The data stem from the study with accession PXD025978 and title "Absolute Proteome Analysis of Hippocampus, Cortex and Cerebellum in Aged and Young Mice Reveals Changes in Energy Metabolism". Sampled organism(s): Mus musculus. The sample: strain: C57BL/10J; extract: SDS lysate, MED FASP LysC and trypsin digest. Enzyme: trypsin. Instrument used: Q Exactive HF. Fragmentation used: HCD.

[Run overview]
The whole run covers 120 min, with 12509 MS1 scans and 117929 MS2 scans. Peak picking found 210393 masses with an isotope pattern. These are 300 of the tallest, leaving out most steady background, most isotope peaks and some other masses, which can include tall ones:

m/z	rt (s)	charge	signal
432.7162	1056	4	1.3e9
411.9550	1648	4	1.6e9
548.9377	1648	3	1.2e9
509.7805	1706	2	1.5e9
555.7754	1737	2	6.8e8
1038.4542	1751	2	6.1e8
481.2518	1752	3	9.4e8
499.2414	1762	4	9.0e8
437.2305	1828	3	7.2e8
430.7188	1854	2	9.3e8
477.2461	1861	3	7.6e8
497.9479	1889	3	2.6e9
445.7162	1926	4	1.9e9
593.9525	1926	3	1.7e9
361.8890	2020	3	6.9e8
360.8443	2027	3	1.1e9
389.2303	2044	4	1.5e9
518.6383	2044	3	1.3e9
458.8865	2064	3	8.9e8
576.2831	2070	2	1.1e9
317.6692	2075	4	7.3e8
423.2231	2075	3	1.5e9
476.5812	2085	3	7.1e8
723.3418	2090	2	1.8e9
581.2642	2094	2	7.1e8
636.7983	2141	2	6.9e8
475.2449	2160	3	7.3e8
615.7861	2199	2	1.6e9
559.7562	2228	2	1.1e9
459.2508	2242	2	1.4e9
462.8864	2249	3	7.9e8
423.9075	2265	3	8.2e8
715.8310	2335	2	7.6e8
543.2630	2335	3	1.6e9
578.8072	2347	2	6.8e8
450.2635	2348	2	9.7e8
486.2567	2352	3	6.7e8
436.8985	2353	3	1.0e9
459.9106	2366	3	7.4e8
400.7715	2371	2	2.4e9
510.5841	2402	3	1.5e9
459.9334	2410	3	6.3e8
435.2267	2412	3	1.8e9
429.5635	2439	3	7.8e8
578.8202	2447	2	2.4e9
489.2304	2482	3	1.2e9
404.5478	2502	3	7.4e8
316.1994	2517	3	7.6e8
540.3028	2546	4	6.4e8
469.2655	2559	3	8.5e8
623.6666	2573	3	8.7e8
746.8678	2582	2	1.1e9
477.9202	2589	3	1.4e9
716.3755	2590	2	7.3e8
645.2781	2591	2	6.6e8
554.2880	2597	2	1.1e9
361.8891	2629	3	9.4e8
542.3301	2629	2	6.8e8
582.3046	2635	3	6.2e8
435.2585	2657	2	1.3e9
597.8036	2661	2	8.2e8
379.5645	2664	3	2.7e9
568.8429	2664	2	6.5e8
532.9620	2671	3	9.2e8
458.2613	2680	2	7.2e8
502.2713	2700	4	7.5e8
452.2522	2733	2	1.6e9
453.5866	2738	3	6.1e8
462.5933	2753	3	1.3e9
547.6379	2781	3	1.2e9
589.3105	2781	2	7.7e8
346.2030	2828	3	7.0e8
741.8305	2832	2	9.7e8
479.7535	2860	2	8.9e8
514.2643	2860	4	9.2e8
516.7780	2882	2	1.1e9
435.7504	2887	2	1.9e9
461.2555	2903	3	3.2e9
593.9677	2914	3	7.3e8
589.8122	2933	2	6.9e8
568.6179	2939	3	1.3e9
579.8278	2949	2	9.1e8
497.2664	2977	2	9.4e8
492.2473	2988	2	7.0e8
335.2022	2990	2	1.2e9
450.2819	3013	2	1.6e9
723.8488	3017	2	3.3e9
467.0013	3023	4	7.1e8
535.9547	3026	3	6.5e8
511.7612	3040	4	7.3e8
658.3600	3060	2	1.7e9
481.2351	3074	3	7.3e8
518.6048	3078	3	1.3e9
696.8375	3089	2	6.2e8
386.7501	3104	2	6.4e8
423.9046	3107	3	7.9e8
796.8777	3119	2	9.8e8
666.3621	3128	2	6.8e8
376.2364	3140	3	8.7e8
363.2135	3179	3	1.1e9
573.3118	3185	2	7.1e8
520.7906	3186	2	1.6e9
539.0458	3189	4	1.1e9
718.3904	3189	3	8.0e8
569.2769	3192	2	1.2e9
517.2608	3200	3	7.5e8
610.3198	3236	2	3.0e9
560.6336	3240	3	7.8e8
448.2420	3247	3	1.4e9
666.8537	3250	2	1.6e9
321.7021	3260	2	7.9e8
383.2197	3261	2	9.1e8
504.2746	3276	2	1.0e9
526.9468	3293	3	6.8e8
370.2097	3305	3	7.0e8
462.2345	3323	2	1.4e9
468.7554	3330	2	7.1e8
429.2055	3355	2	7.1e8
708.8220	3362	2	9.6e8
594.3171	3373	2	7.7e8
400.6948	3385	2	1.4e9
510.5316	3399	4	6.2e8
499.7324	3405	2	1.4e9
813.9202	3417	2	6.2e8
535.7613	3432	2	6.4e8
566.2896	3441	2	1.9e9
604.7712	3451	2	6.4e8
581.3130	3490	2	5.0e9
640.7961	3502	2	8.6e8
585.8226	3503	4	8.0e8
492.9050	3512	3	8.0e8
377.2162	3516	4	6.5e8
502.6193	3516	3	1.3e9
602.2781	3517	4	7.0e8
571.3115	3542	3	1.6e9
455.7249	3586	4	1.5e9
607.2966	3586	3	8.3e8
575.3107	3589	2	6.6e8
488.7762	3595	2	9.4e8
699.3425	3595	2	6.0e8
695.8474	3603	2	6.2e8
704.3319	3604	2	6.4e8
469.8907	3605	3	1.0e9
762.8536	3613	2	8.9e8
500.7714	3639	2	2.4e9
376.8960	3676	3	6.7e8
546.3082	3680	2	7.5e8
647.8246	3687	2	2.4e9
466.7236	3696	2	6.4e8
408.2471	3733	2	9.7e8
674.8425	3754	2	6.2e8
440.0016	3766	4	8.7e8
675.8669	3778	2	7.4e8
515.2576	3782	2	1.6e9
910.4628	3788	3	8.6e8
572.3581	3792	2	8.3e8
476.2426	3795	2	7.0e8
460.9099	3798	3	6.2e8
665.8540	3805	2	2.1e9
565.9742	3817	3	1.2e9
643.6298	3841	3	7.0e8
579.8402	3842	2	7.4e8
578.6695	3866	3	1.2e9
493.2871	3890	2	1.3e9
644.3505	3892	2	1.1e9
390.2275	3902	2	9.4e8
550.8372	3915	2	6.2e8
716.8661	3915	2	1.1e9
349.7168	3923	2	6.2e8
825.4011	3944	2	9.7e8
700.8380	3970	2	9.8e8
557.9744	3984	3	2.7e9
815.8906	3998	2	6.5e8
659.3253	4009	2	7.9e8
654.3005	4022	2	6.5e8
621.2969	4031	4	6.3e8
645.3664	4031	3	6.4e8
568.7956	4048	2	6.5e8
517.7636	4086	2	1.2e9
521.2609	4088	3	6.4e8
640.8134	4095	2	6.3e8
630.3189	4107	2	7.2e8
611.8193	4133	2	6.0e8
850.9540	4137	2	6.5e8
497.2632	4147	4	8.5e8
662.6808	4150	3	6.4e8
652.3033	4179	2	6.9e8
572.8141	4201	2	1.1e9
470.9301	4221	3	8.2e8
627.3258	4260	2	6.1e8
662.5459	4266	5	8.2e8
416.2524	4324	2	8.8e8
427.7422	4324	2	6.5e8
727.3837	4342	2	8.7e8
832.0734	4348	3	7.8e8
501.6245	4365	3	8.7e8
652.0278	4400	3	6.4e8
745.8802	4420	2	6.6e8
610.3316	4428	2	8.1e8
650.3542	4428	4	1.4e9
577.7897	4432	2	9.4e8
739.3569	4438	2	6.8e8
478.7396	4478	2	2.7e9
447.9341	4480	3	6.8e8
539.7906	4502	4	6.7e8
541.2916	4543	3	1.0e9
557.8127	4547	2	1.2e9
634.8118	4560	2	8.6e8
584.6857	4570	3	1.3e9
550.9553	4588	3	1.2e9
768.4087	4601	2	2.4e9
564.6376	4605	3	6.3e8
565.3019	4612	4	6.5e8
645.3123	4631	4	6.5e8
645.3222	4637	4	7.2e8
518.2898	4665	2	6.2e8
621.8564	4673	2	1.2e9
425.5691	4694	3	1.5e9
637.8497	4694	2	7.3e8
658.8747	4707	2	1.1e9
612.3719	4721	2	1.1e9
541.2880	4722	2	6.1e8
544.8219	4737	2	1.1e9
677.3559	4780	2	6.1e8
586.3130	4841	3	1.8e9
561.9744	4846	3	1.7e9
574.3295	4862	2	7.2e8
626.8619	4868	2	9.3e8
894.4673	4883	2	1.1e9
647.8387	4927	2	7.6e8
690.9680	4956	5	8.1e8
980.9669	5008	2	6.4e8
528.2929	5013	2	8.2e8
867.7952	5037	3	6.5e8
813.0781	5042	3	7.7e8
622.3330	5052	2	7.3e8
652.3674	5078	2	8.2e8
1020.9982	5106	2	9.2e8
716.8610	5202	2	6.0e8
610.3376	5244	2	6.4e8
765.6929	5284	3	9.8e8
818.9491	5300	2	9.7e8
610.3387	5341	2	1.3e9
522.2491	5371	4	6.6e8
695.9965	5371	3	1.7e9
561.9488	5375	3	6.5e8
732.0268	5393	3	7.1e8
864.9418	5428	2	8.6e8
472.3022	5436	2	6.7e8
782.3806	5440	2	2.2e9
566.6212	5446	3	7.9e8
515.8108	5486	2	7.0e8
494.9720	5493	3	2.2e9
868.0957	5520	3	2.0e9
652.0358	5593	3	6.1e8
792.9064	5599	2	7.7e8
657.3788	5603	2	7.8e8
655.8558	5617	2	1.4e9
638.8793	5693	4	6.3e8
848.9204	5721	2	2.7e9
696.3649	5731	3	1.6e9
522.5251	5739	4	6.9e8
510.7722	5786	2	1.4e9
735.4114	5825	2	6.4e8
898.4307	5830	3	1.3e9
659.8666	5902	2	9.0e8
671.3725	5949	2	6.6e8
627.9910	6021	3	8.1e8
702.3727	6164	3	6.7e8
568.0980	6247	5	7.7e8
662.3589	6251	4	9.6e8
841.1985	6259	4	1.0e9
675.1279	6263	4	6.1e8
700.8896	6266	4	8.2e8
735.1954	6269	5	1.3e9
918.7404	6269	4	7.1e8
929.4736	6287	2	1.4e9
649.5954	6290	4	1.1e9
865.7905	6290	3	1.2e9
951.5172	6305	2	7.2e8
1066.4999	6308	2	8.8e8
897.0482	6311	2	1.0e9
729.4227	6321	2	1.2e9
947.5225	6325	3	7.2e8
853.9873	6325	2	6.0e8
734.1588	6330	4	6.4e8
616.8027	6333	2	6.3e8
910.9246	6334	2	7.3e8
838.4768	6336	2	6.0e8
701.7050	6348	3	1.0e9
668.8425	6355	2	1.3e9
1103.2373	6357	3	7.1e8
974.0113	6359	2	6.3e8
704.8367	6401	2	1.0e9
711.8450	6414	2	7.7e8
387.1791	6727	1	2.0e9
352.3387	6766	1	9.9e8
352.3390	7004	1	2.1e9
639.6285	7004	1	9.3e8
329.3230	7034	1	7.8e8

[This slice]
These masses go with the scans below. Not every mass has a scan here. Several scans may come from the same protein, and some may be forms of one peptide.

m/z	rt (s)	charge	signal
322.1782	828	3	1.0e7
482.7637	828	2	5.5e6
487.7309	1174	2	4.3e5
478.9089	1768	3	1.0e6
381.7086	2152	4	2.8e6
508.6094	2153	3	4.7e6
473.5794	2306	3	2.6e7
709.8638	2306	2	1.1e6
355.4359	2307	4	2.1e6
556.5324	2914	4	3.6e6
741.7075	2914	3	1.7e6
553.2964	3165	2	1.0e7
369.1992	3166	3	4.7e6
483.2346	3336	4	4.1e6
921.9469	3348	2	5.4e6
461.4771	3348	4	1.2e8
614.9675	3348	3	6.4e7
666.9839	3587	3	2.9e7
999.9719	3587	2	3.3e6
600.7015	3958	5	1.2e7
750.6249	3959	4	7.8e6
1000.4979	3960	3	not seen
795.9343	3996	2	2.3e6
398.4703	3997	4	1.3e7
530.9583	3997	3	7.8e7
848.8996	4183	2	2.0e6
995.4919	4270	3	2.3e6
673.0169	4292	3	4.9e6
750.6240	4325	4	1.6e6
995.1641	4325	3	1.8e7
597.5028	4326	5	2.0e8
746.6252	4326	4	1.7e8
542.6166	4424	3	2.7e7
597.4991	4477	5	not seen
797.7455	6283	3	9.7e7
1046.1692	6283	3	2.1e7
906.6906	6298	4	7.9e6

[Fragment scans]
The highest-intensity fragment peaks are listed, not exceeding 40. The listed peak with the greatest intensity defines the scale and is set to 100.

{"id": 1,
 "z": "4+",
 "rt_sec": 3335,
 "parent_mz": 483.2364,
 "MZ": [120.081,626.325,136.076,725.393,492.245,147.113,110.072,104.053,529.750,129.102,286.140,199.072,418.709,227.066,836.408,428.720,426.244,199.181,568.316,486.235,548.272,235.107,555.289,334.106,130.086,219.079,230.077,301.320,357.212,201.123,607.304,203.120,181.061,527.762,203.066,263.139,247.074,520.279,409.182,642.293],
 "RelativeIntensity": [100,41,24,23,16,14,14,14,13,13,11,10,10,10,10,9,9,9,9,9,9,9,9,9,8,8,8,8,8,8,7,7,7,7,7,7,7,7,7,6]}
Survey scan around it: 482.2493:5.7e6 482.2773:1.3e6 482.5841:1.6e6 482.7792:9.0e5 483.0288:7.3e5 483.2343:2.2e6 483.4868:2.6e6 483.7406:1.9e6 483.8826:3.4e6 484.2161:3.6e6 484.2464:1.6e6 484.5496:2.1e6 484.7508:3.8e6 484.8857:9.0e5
Candidates:
#1 LGDVYVNDAFGTAHRAHS - highly likely
Source protein: Phosphoglycerate kinase 1 (Pgk1, P09411) (or a close relative)
Ion assignments: imm. H at 110.072, imm. F at 120.081, imm. Y at 136.076, ND internal at 230.077, VY internal at 263.139, b3 at 286.140, y8++ at 418.709, y9++ at 492.245, a5 at 520.279, y10++ at 527.762, b5 at 548.272, y5 at 607.304, y12++ at 642.293, y8 at 836.408

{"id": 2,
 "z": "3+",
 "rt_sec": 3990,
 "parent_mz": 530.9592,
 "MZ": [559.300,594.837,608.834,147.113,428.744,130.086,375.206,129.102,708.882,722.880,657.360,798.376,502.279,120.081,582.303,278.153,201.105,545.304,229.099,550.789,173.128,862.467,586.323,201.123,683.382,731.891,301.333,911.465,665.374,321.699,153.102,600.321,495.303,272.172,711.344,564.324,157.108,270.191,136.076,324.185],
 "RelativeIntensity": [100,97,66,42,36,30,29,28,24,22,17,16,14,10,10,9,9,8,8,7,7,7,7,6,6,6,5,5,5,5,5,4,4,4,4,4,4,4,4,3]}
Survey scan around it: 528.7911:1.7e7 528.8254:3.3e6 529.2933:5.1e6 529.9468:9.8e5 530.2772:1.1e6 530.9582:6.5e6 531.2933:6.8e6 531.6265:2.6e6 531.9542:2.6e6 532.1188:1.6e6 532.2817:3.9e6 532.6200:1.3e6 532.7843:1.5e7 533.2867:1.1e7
Candidates:
#1 RVVMRVDFNVPMK - almost certain
Source protein: Phosphoglycerate kinase 1 (Pgk1, P09411)
Ion assignments: b2-NH3++ at 120.081, y1-H2O at 129.102, y1-NH3 at 130.086, y1 at 147.113, PM-CO internal at 201.105, PM internal at 229.099, y2 at 278.153, b5++ at 321.699, y3 at 375.206, b7++ at 428.744, b8++ at 502.279, b9-NH3++ at 550.789, b9++ at 559.300, b10-NH3++ at 600.321, b10++ at 608.834, b11++ at 657.360, y12-H2O++ at 708.882, b12++ at 722.880

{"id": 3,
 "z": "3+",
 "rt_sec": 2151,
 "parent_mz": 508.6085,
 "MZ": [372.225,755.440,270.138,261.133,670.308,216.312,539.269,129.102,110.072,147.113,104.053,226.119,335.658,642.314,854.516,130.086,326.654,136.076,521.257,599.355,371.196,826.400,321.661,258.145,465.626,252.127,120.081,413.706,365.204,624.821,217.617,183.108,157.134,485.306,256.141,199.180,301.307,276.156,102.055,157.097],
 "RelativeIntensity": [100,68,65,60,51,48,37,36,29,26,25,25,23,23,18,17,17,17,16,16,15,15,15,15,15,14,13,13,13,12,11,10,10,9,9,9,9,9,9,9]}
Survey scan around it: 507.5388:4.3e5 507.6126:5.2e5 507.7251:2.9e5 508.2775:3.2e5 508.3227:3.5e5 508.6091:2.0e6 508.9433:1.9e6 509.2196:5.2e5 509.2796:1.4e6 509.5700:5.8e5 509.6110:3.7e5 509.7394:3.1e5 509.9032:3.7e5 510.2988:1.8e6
Candidates:
#1 RAHSSMVGVNLPQK - almost certain
Source protein: Phosphoglycerate kinase 1 (Pgk1, P09411)
Ion assignments: imm. M at 104.053, imm. H at 110.072, y1-H2O at 129.102, y1-NH3 at 130.086, y1 at 147.113, VG internal at 157.097, b3++ at 183.108, b4-H2O++ at 217.617, PQ internal at 226.119, y2-NH3 at 258.145, b5-H2O++ at 261.133, b5++ at 270.138, b6-H2O++ at 326.654, b6++ at 335.658, b3 at 365.204, y3 at 372.225, b8++ at 413.706, y4 at 485.306, b5-H2O at 521.257, b5 at 539.269, y5 at 599.355, a6 at 642.314, b6 at 670.308, y7 at 755.440, b8 at 826.400, y8 at 854.516

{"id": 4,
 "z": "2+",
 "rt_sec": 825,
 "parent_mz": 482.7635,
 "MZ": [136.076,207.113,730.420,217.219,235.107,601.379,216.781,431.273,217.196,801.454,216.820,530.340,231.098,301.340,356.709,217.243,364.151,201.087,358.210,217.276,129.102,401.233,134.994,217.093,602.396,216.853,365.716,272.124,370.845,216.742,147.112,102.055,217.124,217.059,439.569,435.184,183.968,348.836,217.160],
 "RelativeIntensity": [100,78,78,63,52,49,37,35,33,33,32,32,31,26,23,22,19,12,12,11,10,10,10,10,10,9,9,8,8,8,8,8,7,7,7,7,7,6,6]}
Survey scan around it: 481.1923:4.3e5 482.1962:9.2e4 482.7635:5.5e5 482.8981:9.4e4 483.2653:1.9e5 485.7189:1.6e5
Candidates:
#1 YAEAVGRAK - almost certain
Source protein: Phosphoglycerate kinase 1 (Pgk1, P09411)
Ion assignments: imm. E at 102.055, y1-H2O at 129.102, imm. Y at 136.076, y1 at 147.112, AE internal at 201.087, a2 at 207.113, b2-H2O at 217.093, b2 at 235.107, AEA internal at 272.124, y7-H2O++ at 356.709, b3 at 364.151, y7++ at 365.716, y8++ at 401.233, y4 at 431.273, b4 at 435.184, y5 at 530.340, y6 at 601.379, y7 at 730.420, y8 at 801.454

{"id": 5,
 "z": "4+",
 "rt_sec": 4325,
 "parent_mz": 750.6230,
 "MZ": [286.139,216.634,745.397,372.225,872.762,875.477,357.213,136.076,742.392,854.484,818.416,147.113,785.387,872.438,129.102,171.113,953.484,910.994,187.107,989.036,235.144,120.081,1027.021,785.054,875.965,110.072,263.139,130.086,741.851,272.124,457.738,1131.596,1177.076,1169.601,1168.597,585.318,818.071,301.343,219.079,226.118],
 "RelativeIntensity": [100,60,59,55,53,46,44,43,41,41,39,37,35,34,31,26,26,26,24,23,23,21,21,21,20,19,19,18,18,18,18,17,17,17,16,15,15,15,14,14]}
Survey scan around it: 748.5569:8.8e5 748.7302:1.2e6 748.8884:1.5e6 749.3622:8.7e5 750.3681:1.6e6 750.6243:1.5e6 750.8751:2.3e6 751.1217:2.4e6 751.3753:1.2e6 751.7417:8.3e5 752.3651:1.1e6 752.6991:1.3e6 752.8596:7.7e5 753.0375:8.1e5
Against scan 1, the neutral mass is about 1069.55 Da heavier. The peaks in common include that scan's b3. Shifted by that mass, divided by the ion's charge: that scan's y8++ to 953.484 (y18++ here), y9++ to 1027.021 (y19++ here), y12++ to 1177.076 (y22++ here).
Candidates:
#1 LGDVYVNDAFGTAHRAHSSM[Oxidation]VGVNLPQK - highly likely
Source protein: Phosphoglycerate kinase 1 (Pgk1, P09411)
Ion assignments: imm. H at 110.072, imm. F at 120.081, y1-H2O at 129.102, y1-NH3 at 130.086, imm. Y at 136.076, y1 at 147.113, b2 at 171.113, GDV internal at 272.124, b3 at 286.139, y3 at 372.225, y22+++ at 785.054, y22+++ iso1 at 785.387, y23+++ at 818.071, y24+++ at 872.438, y18++ at 953.484, y19++ at 1027.021, y22++ at 1177.076

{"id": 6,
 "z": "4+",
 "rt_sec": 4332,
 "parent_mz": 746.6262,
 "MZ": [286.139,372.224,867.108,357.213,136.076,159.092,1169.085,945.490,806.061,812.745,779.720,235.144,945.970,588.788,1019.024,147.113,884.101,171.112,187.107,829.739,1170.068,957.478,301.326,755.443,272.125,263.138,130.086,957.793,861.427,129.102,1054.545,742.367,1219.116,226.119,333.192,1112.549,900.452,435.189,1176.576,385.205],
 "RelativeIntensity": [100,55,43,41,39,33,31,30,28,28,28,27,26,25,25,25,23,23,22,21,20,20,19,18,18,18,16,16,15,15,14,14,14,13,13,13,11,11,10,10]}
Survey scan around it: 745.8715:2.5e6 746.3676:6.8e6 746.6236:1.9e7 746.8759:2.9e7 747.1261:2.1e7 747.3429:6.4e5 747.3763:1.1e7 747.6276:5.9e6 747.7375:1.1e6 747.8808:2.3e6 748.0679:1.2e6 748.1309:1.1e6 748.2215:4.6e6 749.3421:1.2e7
Relative to scan 5, this peptide measures about 15.99 Da lighter. Shared peaks include scan 5's b2, b3, y1 and y3. Moved by the same mass, divided by the ion's charge: scan 5's y18++ to 945.490, y19++ to 1019.024, y22++ to 1169.085, y22+++ to 779.720, y23+++ to 812.745.
Candidates:
#1 LGDVYVNDAFGTAHRAHSSMVGVNLPQK - highly likely
Source protein: Phosphoglycerate kinase 1 (Pgk1, P09411)
Ion assignments: y1-H2O at 129.102, y1-NH3 at 130.086, imm. Y at 136.076, y1 at 147.113, b2 at 171.112, PQ internal at 226.119, VY-CO internal at 235.144, VY internal at 263.138, GDV internal at 272.125, b3 at 286.139, a4 at 357.213, y3 at 372.224, b4 at 385.205, GDVY internal at 435.189, prec-NH3++++ at 742.367, y7 at 755.443, y22+++ at 779.720, y23+++ at 812.745, y18++ at 945.490, y27+++ at 957.478, y19++ at 1019.024, y20++ at 1054.545, y22++ at 1169.085

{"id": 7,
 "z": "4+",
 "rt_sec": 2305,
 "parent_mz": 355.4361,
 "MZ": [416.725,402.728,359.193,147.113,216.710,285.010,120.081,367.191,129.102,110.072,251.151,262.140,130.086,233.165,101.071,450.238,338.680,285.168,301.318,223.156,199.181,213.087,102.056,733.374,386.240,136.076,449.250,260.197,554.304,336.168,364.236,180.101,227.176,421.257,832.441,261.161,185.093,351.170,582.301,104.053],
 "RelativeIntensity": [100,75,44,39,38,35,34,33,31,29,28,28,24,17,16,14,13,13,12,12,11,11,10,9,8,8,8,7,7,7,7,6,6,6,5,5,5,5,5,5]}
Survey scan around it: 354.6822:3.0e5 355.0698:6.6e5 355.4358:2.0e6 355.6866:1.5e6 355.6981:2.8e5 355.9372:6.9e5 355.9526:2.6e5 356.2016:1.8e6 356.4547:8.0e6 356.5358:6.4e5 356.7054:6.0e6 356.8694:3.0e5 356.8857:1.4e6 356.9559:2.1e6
Candidates:
#1 HLGRPDGVPMPDK - almost certain
Source protein: Phosphoglycerate kinase 1 (Pgk1, P09411)
Ion assignments: imm. M at 104.053, imm. H at 110.072, y1-H2O at 129.102, y1-NH3 at 130.086, y1 at 147.113, y3++ at 180.101, PD-CO internal at 185.093, PD internal at 213.087, a2 at 223.156, b2 at 251.151, y2 at 262.140, b6++ at 338.680, y3 at 359.193, b7++ at 367.191, b8++ at 416.725, b7 at 733.374, b8 at 832.441

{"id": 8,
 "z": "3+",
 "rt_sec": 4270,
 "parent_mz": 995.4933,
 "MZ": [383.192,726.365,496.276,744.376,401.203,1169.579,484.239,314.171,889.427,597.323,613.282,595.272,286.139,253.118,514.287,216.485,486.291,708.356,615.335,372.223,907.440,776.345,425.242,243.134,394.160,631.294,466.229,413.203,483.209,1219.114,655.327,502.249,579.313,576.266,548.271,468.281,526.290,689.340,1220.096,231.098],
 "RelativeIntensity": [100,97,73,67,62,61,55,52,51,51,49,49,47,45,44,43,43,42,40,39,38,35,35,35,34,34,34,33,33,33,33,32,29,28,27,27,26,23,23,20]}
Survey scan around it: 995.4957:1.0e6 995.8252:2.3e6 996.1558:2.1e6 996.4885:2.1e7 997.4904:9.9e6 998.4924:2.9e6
Candidates:
#1 LGDVYVNDAFGTAHRAHSSMVGVN[Deamidated]LPQK - less likely
#2 LGDVYVN[Deamidated]DAFGTAHRAHSSMVGVNLPQK - less likely
Source protein: Phosphoglycerate kinase 1 (Pgk1, P09411), if the peptide is right
Ion assignments for the leading candidate: b3 at 286.139, y3 at 372.223, y4-NH3 at 468.281, b5 at 548.271, y22++ at 1169.579, y23++ at 1219.114

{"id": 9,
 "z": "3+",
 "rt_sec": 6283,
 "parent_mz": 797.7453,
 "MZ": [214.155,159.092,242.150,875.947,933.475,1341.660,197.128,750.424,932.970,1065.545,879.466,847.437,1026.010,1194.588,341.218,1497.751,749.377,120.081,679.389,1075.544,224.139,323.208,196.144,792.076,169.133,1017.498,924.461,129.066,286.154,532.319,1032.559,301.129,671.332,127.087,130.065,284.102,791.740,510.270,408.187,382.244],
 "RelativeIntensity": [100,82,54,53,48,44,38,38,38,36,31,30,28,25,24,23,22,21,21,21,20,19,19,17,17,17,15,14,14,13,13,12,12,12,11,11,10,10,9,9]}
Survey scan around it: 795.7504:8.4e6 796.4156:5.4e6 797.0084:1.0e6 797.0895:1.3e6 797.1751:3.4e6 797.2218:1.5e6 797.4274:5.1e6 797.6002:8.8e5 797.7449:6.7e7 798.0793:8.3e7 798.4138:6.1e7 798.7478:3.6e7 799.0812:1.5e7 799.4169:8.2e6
Candidates:
#1 QIVWNGPVGVFEWEAFARGTK - almost certain
Source protein: Phosphoglycerate kinase 1 (Pgk1, P09411)
Ion assignments: imm. F at 120.081, imm. W at 159.092, PV-CO internal at 169.133, PV internal at 197.128, a2 at 214.155, b2-H2O at 224.139, b2 at 242.150, VW internal at 286.154, WN internal at 301.129, b3-H2O at 323.208, b3 at 341.218, b4-NH3 at 510.270, y5 at 532.319, y11++ at 671.332, y6 at 679.389, y13++ at 749.377, y7 at 750.424, prec-H2O+++ at 791.740, prec-NH3+++ at 792.076, y15++ at 847.437, y16++ at 875.947, y8 at 879.466, y17-NH3++ at 924.461, y17++ at 932.970, y17++ iso1 at 933.475, y18-NH3++ at 1017.498, y18++ at 1026.010, b10-H2O at 1032.559, y9 at 1065.545, y19++ at 1075.544, y10 at 1194.588, y11 at 1341.660, y13 at 1497.751

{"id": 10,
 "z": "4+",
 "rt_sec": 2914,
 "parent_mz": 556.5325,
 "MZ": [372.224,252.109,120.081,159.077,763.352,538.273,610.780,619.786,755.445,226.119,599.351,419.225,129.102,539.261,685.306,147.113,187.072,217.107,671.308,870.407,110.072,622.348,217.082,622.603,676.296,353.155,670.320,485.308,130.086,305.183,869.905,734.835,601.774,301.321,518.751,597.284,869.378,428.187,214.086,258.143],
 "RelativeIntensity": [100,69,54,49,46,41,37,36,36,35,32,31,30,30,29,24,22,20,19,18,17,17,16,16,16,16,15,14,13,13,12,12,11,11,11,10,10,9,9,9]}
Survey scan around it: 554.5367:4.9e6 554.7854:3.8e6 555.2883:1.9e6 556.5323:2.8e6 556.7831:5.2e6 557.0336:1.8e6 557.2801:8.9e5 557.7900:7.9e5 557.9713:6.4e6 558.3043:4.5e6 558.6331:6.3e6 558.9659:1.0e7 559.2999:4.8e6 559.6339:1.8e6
Compared with scan 3, this peptide measures about 699.30 Da heavier. Shared peaks include scan 3's y1, y3, y4, y5 and y7. Moved by the same mass, divided by the ion's charge: that scan's b5++ to 619.786 (b12++ here), b6++ to 685.306 (b13++ here), b8++ to 763.352 (b15++ here).
Candidates:
#1 DAFGTAHRAHSSMVGVNLPQK - highly likely
Source protein: Phosphoglycerate kinase 1 (Pgk1, P09411)
Ion assignments: imm. H at 110.072, imm. F at 120.081, y1-H2O at 129.102, y1-NH3 at 130.086, y1 at 147.113, a2 at 159.077, b2 at 187.072, PQ internal at 226.119, y2-NH3 at 258.143, y3 at 372.224, y4 at 485.308, y5 at 599.351, b12-H2O++ at 610.780, b12++ at 619.786, b13-H2O++ at 676.296, b13++ at 685.306, b14++ at 734.835, y7 at 755.445, b15++ at 763.352, b17++ at 869.905, b17++ iso1 at 870.407

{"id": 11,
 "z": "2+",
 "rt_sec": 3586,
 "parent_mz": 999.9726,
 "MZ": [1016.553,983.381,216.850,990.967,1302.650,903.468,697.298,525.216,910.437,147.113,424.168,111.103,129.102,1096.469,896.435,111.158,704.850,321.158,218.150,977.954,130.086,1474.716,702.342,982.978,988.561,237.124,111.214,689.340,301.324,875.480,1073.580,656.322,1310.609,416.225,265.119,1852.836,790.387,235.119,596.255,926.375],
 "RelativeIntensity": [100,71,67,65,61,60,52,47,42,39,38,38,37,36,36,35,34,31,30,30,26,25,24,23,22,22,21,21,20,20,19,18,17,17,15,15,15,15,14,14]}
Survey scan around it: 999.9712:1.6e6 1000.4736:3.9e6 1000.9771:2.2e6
Candidates:
#1 ATSRGCITIIGGGDTATCCAK - almost certain
Source protein: Phosphoglycerate kinase 1 (Pgk1, P09411)
Ion assignments: y1-H2O at 129.102, y1-NH3 at 130.086, y1 at 147.113, y2 at 218.150, y3 at 321.158, b4 at 416.225, y4 at 424.168, y5 at 525.216, y6 at 596.255, b7 at 689.340, y7 at 697.298, b15++ at 702.342, b8 at 790.387, a9 at 875.480, b9 at 903.468, y10 at 926.375, y11 at 983.381, a10 at 988.561, prec-H2O++ at 990.967, b10 at 1016.553, b11 at 1073.580, y12 at 1096.469, b14 at 1302.650, y14 at 1310.609, b16 at 1474.716, b20 at 1852.836

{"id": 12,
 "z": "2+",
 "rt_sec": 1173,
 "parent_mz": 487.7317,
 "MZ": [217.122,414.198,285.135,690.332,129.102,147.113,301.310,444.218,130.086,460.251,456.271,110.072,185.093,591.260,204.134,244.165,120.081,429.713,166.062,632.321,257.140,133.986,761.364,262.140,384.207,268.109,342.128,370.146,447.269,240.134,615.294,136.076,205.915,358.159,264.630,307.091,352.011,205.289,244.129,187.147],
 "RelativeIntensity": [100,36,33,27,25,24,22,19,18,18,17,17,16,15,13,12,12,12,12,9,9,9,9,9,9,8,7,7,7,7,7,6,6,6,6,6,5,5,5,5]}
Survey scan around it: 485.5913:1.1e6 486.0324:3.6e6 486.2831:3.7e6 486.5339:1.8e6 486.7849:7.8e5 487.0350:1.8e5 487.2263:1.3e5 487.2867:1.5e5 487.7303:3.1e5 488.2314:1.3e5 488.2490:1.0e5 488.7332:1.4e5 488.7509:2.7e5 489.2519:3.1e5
Candidates:
#1 FHVEEEGK - almost certain
Source protein: Phosphoglycerate kinase 1 (Pgk1, P09411) (or a close relative)
Ion assignments: imm. H at 110.072, imm. F at 120.081, y1-H2O at 129.102, y1-NH3 at 130.086, y1 at 147.113, y2 at 204.134, a2 at 257.140, b2 at 285.135, VEE internal at 358.159, b3 at 384.207, y7++ at 414.198, y5 at 591.260, y6 at 690.332

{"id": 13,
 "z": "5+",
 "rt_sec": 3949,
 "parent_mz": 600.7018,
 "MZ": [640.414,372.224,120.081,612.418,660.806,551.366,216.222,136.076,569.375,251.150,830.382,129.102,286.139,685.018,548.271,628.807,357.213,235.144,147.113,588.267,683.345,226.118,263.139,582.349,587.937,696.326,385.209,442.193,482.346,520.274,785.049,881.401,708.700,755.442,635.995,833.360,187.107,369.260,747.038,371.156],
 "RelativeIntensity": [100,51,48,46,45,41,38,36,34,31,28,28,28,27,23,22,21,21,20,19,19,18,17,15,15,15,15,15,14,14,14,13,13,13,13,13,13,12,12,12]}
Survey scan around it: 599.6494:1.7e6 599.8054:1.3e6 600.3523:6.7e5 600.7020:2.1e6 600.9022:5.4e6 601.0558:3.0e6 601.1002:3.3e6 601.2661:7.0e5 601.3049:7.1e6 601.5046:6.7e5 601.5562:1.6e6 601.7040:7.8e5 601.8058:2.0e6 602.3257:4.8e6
The same neutral mass as scan 5, at another charge, but 6 min earlier. Shared peaks include that scan's b3, y1, y3 and y22+++.
Candidates:
#1 LGDVYVNDAFGTAHRAHSSM[Oxidation]VGVNLPQK - highly likely
Source protein: Phosphoglycerate kinase 1 (Pgk1, P09411)
Ion assignments: imm. F at 120.081, y1-H2O at 129.102, imm. Y at 136.076, y1 at 147.113, b3 at 286.139, a4 at 357.213, y3 at 372.224, b4 at 385.209, a5 at 520.274, b5 at 548.271, y18+++ at 635.995, y13-H2O++ at 683.345, y19+++ at 685.018, y20+++ at 708.700, y21+++ at 747.038, y7 at 755.442, y22+++ at 785.049

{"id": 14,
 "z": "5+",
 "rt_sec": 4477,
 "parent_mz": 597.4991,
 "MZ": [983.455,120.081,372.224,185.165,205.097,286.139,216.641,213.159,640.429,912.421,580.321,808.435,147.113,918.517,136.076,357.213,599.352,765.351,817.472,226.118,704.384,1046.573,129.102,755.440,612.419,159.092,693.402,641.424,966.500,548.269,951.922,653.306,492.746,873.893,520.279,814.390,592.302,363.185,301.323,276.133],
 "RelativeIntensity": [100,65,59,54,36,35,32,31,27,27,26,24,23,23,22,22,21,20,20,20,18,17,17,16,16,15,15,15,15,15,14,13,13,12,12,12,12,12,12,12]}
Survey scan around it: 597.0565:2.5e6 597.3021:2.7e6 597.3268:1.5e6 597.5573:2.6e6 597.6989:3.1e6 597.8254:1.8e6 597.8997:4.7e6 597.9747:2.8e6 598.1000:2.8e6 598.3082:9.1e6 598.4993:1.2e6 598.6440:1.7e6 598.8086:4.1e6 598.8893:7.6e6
The same neutral mass as scan 6, at another charge, but 2 min later. Shared peaks include that scan's b3, y1, y3 and y7.
Candidates:
#1 LGDVYVNDAFGTAHRAHSSMVGVNLPQK - highly likely
Source protein: Phosphoglycerate kinase 1 (Pgk1, P09411)
Ion assignments: imm. F at 120.081, y1-H2O at 129.102, imm. Y at 136.076, y1 at 147.113, b3 at 286.139, y3 at 372.224, a5 at 520.279, b5 at 548.269, y5 at 599.352, y7 at 755.440
Probably co-isolated: FGATLEIVTDK (2+, m/z 597.32): b2 at 205.097, b3 at 276.133, y3 at 363.185, y6 at 704.384, y8 at 918.517, y10 at 1046.573

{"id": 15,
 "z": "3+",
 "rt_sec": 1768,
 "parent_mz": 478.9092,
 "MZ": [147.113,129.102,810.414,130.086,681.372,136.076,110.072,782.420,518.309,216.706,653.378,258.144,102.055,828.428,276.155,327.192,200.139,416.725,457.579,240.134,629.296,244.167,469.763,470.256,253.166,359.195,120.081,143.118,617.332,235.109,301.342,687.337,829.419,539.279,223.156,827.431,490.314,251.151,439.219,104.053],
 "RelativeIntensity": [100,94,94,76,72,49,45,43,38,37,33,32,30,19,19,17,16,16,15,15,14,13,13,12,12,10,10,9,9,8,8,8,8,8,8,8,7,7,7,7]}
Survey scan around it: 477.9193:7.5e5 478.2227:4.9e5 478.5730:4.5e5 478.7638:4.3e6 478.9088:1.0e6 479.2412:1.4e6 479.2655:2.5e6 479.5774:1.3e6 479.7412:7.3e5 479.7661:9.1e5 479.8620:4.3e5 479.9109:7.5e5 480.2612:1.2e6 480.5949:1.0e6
Candidates:
#1 HLGRPDGVPM[Oxidation]PDK - about even
Source protein: Phosphoglycerate kinase 1 (Pgk1, P09411), if the peptide is right
Ion assignments: imm. M at 104.053, imm. H at 110.072, y1-H2O at 129.102, y1-NH3 at 130.086, y1 at 147.113, a2 at 223.156, b2 at 251.151, y3 at 359.195, b8++ at 416.725, prec-CH4SO+++ at 457.579, y5-CH4SO at 539.279

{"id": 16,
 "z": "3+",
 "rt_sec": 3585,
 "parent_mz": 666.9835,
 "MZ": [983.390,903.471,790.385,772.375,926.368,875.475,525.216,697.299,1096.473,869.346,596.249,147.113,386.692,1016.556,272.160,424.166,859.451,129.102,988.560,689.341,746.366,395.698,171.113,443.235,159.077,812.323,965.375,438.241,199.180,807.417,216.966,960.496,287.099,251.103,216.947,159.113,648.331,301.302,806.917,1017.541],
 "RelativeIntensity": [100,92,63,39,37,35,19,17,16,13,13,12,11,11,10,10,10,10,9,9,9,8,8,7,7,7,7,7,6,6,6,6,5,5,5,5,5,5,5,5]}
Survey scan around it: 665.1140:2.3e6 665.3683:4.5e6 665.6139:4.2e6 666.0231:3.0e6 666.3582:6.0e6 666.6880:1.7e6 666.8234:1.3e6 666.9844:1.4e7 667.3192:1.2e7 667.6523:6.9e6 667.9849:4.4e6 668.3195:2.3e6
The same neutral mass as scan 11, in a different charge state and at about the same time. The peaks in common include that scan's y1, y4, y5, y6, y7, y10, y11 and y12.
Candidates:
#1 ATSRGCITIIGGGDTATCCAK - almost certain
Source protein: Phosphoglycerate kinase 1 (Pgk1, P09411)
Ion assignments: y1-H2O at 129.102, y1 at 147.113, IG internal at 171.113, GGGD internal at 287.099, b8-H2O++ at 386.692, b8++ at 395.698, y4 at 424.166, b9-H2O++ at 443.235, y5 at 525.216, y6 at 596.249, b7 at 689.341, y7 at 697.299, b8-H2O at 772.375, b8 at 790.385, y8 at 812.323, y9 at 869.346, a9 at 875.475, b9 at 903.471, y10 at 926.368, y11-H2O at 965.375, y11 at 983.390, a10 at 988.560, b10 at 1016.556, y12 at 1096.473

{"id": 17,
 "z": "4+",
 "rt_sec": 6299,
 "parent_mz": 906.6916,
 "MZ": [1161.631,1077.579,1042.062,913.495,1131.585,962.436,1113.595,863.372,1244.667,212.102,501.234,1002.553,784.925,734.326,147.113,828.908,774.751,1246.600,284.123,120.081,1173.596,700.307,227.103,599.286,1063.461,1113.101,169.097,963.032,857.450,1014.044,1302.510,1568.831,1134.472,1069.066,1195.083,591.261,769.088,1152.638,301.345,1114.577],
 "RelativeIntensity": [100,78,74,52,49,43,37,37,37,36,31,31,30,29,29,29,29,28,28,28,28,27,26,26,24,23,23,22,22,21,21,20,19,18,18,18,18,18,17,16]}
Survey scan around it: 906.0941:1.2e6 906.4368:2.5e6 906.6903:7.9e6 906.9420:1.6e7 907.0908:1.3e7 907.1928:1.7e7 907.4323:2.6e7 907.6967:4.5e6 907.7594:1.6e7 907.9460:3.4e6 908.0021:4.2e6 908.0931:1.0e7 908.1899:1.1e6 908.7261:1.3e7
Candidates:
#1 DCVGPEVENACANPAAGTVILLENLRFHVEEEGK - highly likely
Source protein: Phosphoglycerate kinase 1 (Pgk1, P09411)
Ion assignments: imm. F at 120.081, y1 at 147.113, PA internal at 169.097, NP internal at 212.102, PE internal at 227.103, GPE internal at 284.123, y5 at 591.261, b7 at 700.307, y21+++ at 774.751, y15++ at 913.495, y16++ at 963.032, y18++ at 1042.062, y19-NH3++ at 1069.066, y19++ at 1077.579, y20++ at 1113.101, y20++ iso1 at 1113.595, y21-H2O++ at 1152.638, y21++ at 1161.631, b13 at 1302.510
Probably co-isolated: ICDPGLTSFEPEALGNLVEGMDFHK (3+, m/z 907.10): b6 at 599.286, y6 at 734.326, y7 at 863.372, y8 at 962.436

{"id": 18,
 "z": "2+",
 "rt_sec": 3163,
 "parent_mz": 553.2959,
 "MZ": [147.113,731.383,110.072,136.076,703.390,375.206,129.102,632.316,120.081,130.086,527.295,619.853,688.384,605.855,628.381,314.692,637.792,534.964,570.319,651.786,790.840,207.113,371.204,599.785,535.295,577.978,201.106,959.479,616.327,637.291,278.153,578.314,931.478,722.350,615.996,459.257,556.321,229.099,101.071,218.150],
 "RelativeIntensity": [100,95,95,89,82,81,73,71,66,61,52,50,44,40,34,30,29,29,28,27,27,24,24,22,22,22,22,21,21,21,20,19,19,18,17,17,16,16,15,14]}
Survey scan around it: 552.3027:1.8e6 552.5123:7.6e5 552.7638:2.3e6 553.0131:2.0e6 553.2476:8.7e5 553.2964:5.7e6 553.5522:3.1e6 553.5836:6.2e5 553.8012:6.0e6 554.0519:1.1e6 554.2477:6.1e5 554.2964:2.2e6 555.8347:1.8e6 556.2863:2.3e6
Compared with scan 2, the neutral mass is about 485.28 Da lighter. Shared peaks include that scan's y1, y2 and y3.
Candidates:
#1 RVDFNVPMK - almost certain
Source protein: Phosphoglycerate kinase 1 (Pgk1, P09411) (or a close relative)
Ion assignments: imm. F at 120.081, y1-H2O at 129.102, y1-NH3 at 130.086, y1 at 147.113, y2 at 278.153, b3 at 371.204, y3 at 375.206, b5 at 632.316, a6 at 703.390, b6 at 731.383, y8-H2O at 931.478, b8 at 959.479

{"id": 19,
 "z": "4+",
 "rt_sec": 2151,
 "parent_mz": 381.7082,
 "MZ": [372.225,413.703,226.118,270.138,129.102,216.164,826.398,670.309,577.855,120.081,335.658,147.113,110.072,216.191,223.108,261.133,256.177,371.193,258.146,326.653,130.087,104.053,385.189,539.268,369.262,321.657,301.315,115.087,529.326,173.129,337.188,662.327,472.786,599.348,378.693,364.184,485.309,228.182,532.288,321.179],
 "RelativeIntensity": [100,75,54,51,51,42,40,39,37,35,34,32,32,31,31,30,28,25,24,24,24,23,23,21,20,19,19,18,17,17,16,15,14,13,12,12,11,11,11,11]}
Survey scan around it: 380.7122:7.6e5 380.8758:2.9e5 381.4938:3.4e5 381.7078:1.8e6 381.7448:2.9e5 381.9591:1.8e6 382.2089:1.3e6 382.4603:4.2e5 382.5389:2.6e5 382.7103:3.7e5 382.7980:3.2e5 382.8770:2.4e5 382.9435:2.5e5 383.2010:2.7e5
Same neutral mass as scan 3, in a different charge state and at about the same time. Recurring here: scan 3's b6, b6++, b8, b8++, y1, y3, y4 and y5.
Candidates:
#1 RAHSSMVGVNLPQK - almost certain
Source protein: Phosphoglycerate kinase 1 (Pgk1, P09411)
Ion assignments: imm. M at 104.053, imm. H at 110.072, y1-H2O at 129.102, y1-NH3 at 130.087, y1 at 147.113, PQ internal at 226.118, y2-NH3 at 258.146, b5-H2O++ at 261.133, b5++ at 270.138, b6-H2O++ at 326.653, b6++ at 335.658, y3 at 372.225, b7++ at 385.189, b8++ at 413.703, y4 at 485.309, b5 at 539.268, y5 at 599.348, b6 at 670.309, b8 at 826.398

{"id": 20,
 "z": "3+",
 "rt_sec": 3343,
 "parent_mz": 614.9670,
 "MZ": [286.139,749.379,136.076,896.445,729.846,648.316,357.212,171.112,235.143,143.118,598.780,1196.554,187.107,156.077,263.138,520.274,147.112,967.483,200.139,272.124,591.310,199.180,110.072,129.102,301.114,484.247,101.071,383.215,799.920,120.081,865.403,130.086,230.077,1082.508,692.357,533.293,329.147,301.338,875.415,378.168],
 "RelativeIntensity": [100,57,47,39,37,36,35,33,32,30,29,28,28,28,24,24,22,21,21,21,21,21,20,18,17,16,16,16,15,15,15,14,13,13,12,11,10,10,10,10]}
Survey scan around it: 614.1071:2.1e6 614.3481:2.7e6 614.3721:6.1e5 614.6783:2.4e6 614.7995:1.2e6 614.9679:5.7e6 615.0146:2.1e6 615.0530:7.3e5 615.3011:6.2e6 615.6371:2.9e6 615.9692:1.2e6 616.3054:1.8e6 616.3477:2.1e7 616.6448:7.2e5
Relative to scan 1, the neutral mass is about 87.04 Da lighter. Shared peaks include scan 1's b3. Shifted by that mass, divided by the ion's charge: scan 1's y5 to 520.274 (y4 here), y8 to 749.379 (y7 here), y10++ to 484.247 (y9++ here), y12++ to 598.780 (y11++ here).
Candidates:
#1 LGDVYVNDAFGTAHRAH - almost certain
Source protein: Phosphoglycerate kinase 1 (Pgk1, P09411) (or a close relative)
Ion assignments: imm. H at 110.072, imm. F at 120.081, imm. Y at 136.076, a2 at 143.118, y1 at 156.077, b2 at 171.112, ND internal at 230.077, VY-CO internal at 235.143, VY internal at 263.138, GDV internal at 272.124, b3 at 286.139, NDA internal at 301.114, VND internal at 329.147, DVY internal at 378.168, y3 at 383.215, y9++ at 484.247, y4 at 520.274, y5 at 591.310, y11++ at 598.780, y12++ at 648.316, y6 at 692.357, y13++ at 729.846, y7 at 749.379, y16++ at 865.403, y8 at 896.445, y9 at 967.483, y10 at 1082.508, y11 at 1196.554

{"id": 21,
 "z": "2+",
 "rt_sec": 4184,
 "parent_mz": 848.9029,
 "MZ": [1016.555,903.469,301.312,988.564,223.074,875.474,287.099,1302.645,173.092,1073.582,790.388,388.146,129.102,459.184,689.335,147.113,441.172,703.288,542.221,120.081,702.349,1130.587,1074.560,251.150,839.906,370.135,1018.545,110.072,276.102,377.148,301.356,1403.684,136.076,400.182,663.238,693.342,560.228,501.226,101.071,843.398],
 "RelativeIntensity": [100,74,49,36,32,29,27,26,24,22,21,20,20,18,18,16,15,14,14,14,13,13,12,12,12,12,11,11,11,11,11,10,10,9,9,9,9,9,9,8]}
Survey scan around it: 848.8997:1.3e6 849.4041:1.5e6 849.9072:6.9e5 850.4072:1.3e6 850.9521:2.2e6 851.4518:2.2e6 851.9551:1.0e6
Against scan 16, the neutral mass is about 302.14 Da lighter. Shared peaks include that scan's b7, b8, b9 and b10. Shifted by that mass: scan 16's y5 to 223.074 (y2 here).
Candidates:
#1 ATSRGCITIIGGGDTATC - almost certain
Source protein: Phosphoglycerate kinase 1 (Pgk1, P09411)
Ion assignments: b2 at 173.092, y2 at 223.074, y3-H2O at 276.102, GGGD internal at 287.099, y4-H2O at 377.148, y8-H2O at 663.238, b7 at 689.335, b15-H2O++ at 693.342, b15++ at 702.349, b8 at 790.388, prec-H2O++ at 839.906, a9 at 875.474, b9 at 903.469, a10 at 988.564, b10 at 1016.555, b11 at 1073.582, b12 at 1130.587, b14 at 1302.645, b15 at 1403.684

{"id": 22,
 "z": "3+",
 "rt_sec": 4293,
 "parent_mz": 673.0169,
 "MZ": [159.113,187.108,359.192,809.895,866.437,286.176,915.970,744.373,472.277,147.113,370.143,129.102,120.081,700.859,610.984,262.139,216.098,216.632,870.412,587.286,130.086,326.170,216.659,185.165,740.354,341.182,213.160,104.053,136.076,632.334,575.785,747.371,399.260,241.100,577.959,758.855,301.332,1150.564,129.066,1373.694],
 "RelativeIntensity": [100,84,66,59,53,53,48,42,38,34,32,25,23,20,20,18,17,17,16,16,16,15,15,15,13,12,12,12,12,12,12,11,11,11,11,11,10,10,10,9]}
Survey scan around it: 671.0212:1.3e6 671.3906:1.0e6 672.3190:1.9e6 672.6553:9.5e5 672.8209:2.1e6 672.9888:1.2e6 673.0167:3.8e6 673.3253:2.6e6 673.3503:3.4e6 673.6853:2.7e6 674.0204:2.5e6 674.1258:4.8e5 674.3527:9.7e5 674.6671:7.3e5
Compared with scan 7, the neutral mass is about 598.31 Da heavier. Recurring here: that scan's y1, y2 and y3.
Candidates:
#1 SVVLMSHLGRPD[Dehydrated]GVPMPDK - more likely than not
Source protein: Phosphoglycerate kinase 1 (Pgk1, P09411), if the peptide is right
Ion assignments: imm. M at 104.053, y1-H2O at 129.102, y1-NH3 at 130.086, y1 at 147.113, a2 at 159.113, VL-CO internal at 185.165, b2 at 187.108, VL internal at 213.160, y2 at 262.139, b3 at 286.176, y3-H2O at 341.182, y3 at 359.192, b4 at 399.260, y11++ at 575.785, y16+++ at 577.959, y5 at 587.286, y17+++ at 610.984, y12++ at 632.334, y13++ at 700.859, y14++ at 744.373, y15++ at 809.895, y16++ at 866.437, y17++ at 915.970, y11 at 1150.564

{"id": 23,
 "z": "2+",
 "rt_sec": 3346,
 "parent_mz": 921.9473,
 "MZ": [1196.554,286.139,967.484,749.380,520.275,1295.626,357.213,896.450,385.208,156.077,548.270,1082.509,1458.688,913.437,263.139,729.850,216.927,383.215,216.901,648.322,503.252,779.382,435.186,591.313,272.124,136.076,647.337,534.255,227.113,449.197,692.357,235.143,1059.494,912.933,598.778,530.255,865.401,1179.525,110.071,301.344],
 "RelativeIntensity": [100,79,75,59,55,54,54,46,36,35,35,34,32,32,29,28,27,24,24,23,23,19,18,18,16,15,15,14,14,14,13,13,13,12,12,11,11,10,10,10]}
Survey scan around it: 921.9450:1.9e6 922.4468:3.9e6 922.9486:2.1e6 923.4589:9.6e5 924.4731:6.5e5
The same neutral mass as scan 20, in a different charge state and at about the same time. Recurring here: scan 20's y8, y9, y10, y11, y11++, y12++, y13++ and y16++.
Candidates:
#1 LGDVYVNDAFGTAHRAH - almost certain
Source protein: Phosphoglycerate kinase 1 (Pgk1, P09411) (or a close relative)
Ion assignments: imm. H at 110.071, imm. Y at 136.076, y1 at 156.077, y2 at 227.113, VY-CO internal at 235.143, VY internal at 263.139, GDV internal at 272.124, b3 at 286.139, a4 at 357.213, y3 at 383.215, b4 at 385.208, GDVY internal at 435.186, y4-NH3 at 503.252, y4 at 520.275, b5-H2O at 530.255, b5 at 548.270, y5 at 591.313, y11++ at 598.778, b6 at 647.337, y12++ at 648.322, y6 at 692.357, y13++ at 729.850, y7 at 749.380, y14++ at 779.382, y16++ at 865.401, y8 at 896.450, prec-H2O++ at 912.933, prec-NH3++ at 913.437, y9 at 967.484, y10 at 1082.509, y11-NH3 at 1179.525, y11 at 1196.554, y12 at 1295.626, y13 at 1458.688

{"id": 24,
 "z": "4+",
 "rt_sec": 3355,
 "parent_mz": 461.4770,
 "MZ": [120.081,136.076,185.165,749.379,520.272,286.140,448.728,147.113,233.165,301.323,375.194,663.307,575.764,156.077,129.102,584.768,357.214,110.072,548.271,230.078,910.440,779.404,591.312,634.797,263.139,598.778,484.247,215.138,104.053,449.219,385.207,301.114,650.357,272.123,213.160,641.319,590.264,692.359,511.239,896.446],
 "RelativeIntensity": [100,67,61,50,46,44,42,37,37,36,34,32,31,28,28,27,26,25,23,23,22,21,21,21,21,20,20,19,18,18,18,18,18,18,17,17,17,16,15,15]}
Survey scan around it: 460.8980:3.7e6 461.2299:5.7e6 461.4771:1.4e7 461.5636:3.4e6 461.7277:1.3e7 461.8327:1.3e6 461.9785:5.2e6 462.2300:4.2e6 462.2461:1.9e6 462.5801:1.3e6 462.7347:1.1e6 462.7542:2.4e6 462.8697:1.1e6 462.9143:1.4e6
The same neutral mass as scan 20, in a different charge state and at about the same time. Recurring here: scan 20's y1, y4, y5, y6, y7, y8, y9++ and y11++.
Candidates:
#1 LGDVYVNDAFGTAHRAH - almost certain
Source protein: Phosphoglycerate kinase 1 (Pgk1, P09411) (or a close relative)
Ion assignments: imm. H at 110.072, imm. F at 120.081, imm. Y at 136.076, y1 at 156.077, ND internal at 230.078, VY internal at 263.139, GDV internal at 272.123, b3 at 286.140, NDA internal at 301.114, a4 at 357.214, y7++ at 375.194, b4 at 385.207, y8++ at 448.728, y9++ at 484.247, y4 at 520.272, b5 at 548.271, y11-NH3++ at 590.264, y5 at 591.312, y11++ at 598.778, y6 at 692.359, y7 at 749.379, y8 at 896.446

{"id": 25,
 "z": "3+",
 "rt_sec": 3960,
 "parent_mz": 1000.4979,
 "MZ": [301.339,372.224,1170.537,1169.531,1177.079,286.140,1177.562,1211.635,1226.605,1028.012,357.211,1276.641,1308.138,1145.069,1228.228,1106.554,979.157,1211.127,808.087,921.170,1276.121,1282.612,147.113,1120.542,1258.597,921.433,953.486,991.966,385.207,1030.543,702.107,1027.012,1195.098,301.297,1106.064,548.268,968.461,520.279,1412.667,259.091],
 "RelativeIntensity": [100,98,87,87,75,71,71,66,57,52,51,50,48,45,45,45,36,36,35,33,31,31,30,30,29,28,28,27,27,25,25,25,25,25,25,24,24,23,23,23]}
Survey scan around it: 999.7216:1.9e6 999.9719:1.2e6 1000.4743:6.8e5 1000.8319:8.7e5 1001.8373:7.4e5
The same neutral mass as scan 13, at another charge and at about the same time. Shared peaks include scan 13's b3, b4, b5, y1 and y3.
Candidates:
#1 LGDVYVNDAFGTAHRAHSSM[Oxidation]VGVNLPQK - highly likely
Source protein: Phosphoglycerate kinase 1 (Pgk1, P09411)
Ion assignments: y1 at 147.113, b3 at 286.140, a4 at 357.211, y3 at 372.224, b4 at 385.207, b5 at 548.268, y18++ at 953.486, prec-CH4SO+++ at 979.157, y19++ at 1027.012, y22-CH4SO++ at 1145.069, y22++ at 1177.079, y23++ at 1226.605, y24++ at 1308.138

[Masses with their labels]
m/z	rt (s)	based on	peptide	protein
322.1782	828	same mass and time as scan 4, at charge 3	YAEAVGRAK	Pgk1
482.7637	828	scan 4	YAEAVGRAK	Pgk1
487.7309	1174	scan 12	FHVEEEGK	Pgk1 (or a close relative)
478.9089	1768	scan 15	HLGRPDGVPM[Oxidation]PDK (only a guess)	Pgk1, if the peptide is right
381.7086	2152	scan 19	RAHSSMVGVNLPQK	Pgk1
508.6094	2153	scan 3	RAHSSMVGVNLPQK	Pgk1
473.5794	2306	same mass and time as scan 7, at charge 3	HLGRPDGVPMPDK	Pgk1
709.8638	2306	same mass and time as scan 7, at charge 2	HLGRPDGVPMPDK	Pgk1
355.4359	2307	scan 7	HLGRPDGVPMPDK	Pgk1
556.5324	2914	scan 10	DAFGTAHRAHSSMVGVNLPQK	Pgk1
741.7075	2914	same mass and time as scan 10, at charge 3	DAFGTAHRAHSSMVGVNLPQK	Pgk1
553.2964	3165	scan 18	RVDFNVPMK	Pgk1 (or a close relative)
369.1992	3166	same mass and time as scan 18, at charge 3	RVDFNVPMK	Pgk1 (or a close relative)
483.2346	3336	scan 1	LGDVYVNDAFGTAHRAHS	Pgk1 (or a close relative)
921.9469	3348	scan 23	LGDVYVNDAFGTAHRAH	Pgk1 (or a close relative)
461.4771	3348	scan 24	LGDVYVNDAFGTAHRAH	Pgk1 (or a close relative)
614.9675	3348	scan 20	LGDVYVNDAFGTAHRAH	Pgk1 (or a close relative)
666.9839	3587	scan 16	ATSRGCITIIGGGDTATCCAK	Pgk1
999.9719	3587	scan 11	ATSRGCITIIGGGDTATCCAK	Pgk1
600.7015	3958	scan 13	LGDVYVNDAFGTAHRAHSSM[Oxidation]VGVNLPQK	Pgk1
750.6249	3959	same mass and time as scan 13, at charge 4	LGDVYVNDAFGTAHRAHSSM[Oxidation]VGVNLPQK	Pgk1
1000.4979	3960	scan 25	LGDVYVNDAFGTAHRAHSSM[Oxidation]VGVNLPQK	Pgk1
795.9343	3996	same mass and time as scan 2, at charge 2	RVVMRVDFNVPMK	Pgk1
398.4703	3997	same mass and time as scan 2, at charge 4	RVVMRVDFNVPMK	Pgk1
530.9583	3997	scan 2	RVVMRVDFNVPMK	Pgk1
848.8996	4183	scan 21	ATSRGCITIIGGGDTATC	Pgk1
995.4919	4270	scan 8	LGDVYVNDAFGTAHRAHSSMVGVN[Deamidated]LPQK (only a guess)	Pgk1, if the peptide is right
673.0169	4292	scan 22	SVVLMSHLGRPD[Dehydrated]GVPMPDK (uncertain)	Pgk1, if the peptide is right
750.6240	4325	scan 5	LGDVYVNDAFGTAHRAHSSM[Oxidation]VGVNLPQK	Pgk1
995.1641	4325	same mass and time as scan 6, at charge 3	LGDVYVNDAFGTAHRAHSSMVGVNLPQK	Pgk1
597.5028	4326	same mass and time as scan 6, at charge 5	LGDVYVNDAFGTAHRAHSSMVGVNLPQK	Pgk1
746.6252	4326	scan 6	LGDVYVNDAFGTAHRAHSSMVGVNLPQK	Pgk1
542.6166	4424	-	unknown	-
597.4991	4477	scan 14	LGDVYVNDAFGTAHRAHSSMVGVNLPQK	Pgk1
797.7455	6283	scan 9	QIVWNGPVGVFEWEAFARGTK	Pgk1
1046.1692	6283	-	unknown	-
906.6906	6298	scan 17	DCVGPEVENACANPAAGTVILLENLRFHVEEEGK	Pgk1

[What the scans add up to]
- Scans 1, 2, 3, 4, 5, 6, 7, 9, 10, 11, 12, 13, 14, 16, 17, 18, 19, 20, 21, 23, 24 and 25: 14 peptides of Phosphoglycerate kinase 1 (Pgk1, P09411). These scans cover residues 18-30, 63-75, 98-131, 157-184, 324-353 and 362-382 of its 417 residues. 4 of the peptides could also come from a close relative. Scans 8, 15 and 22 may belong here too.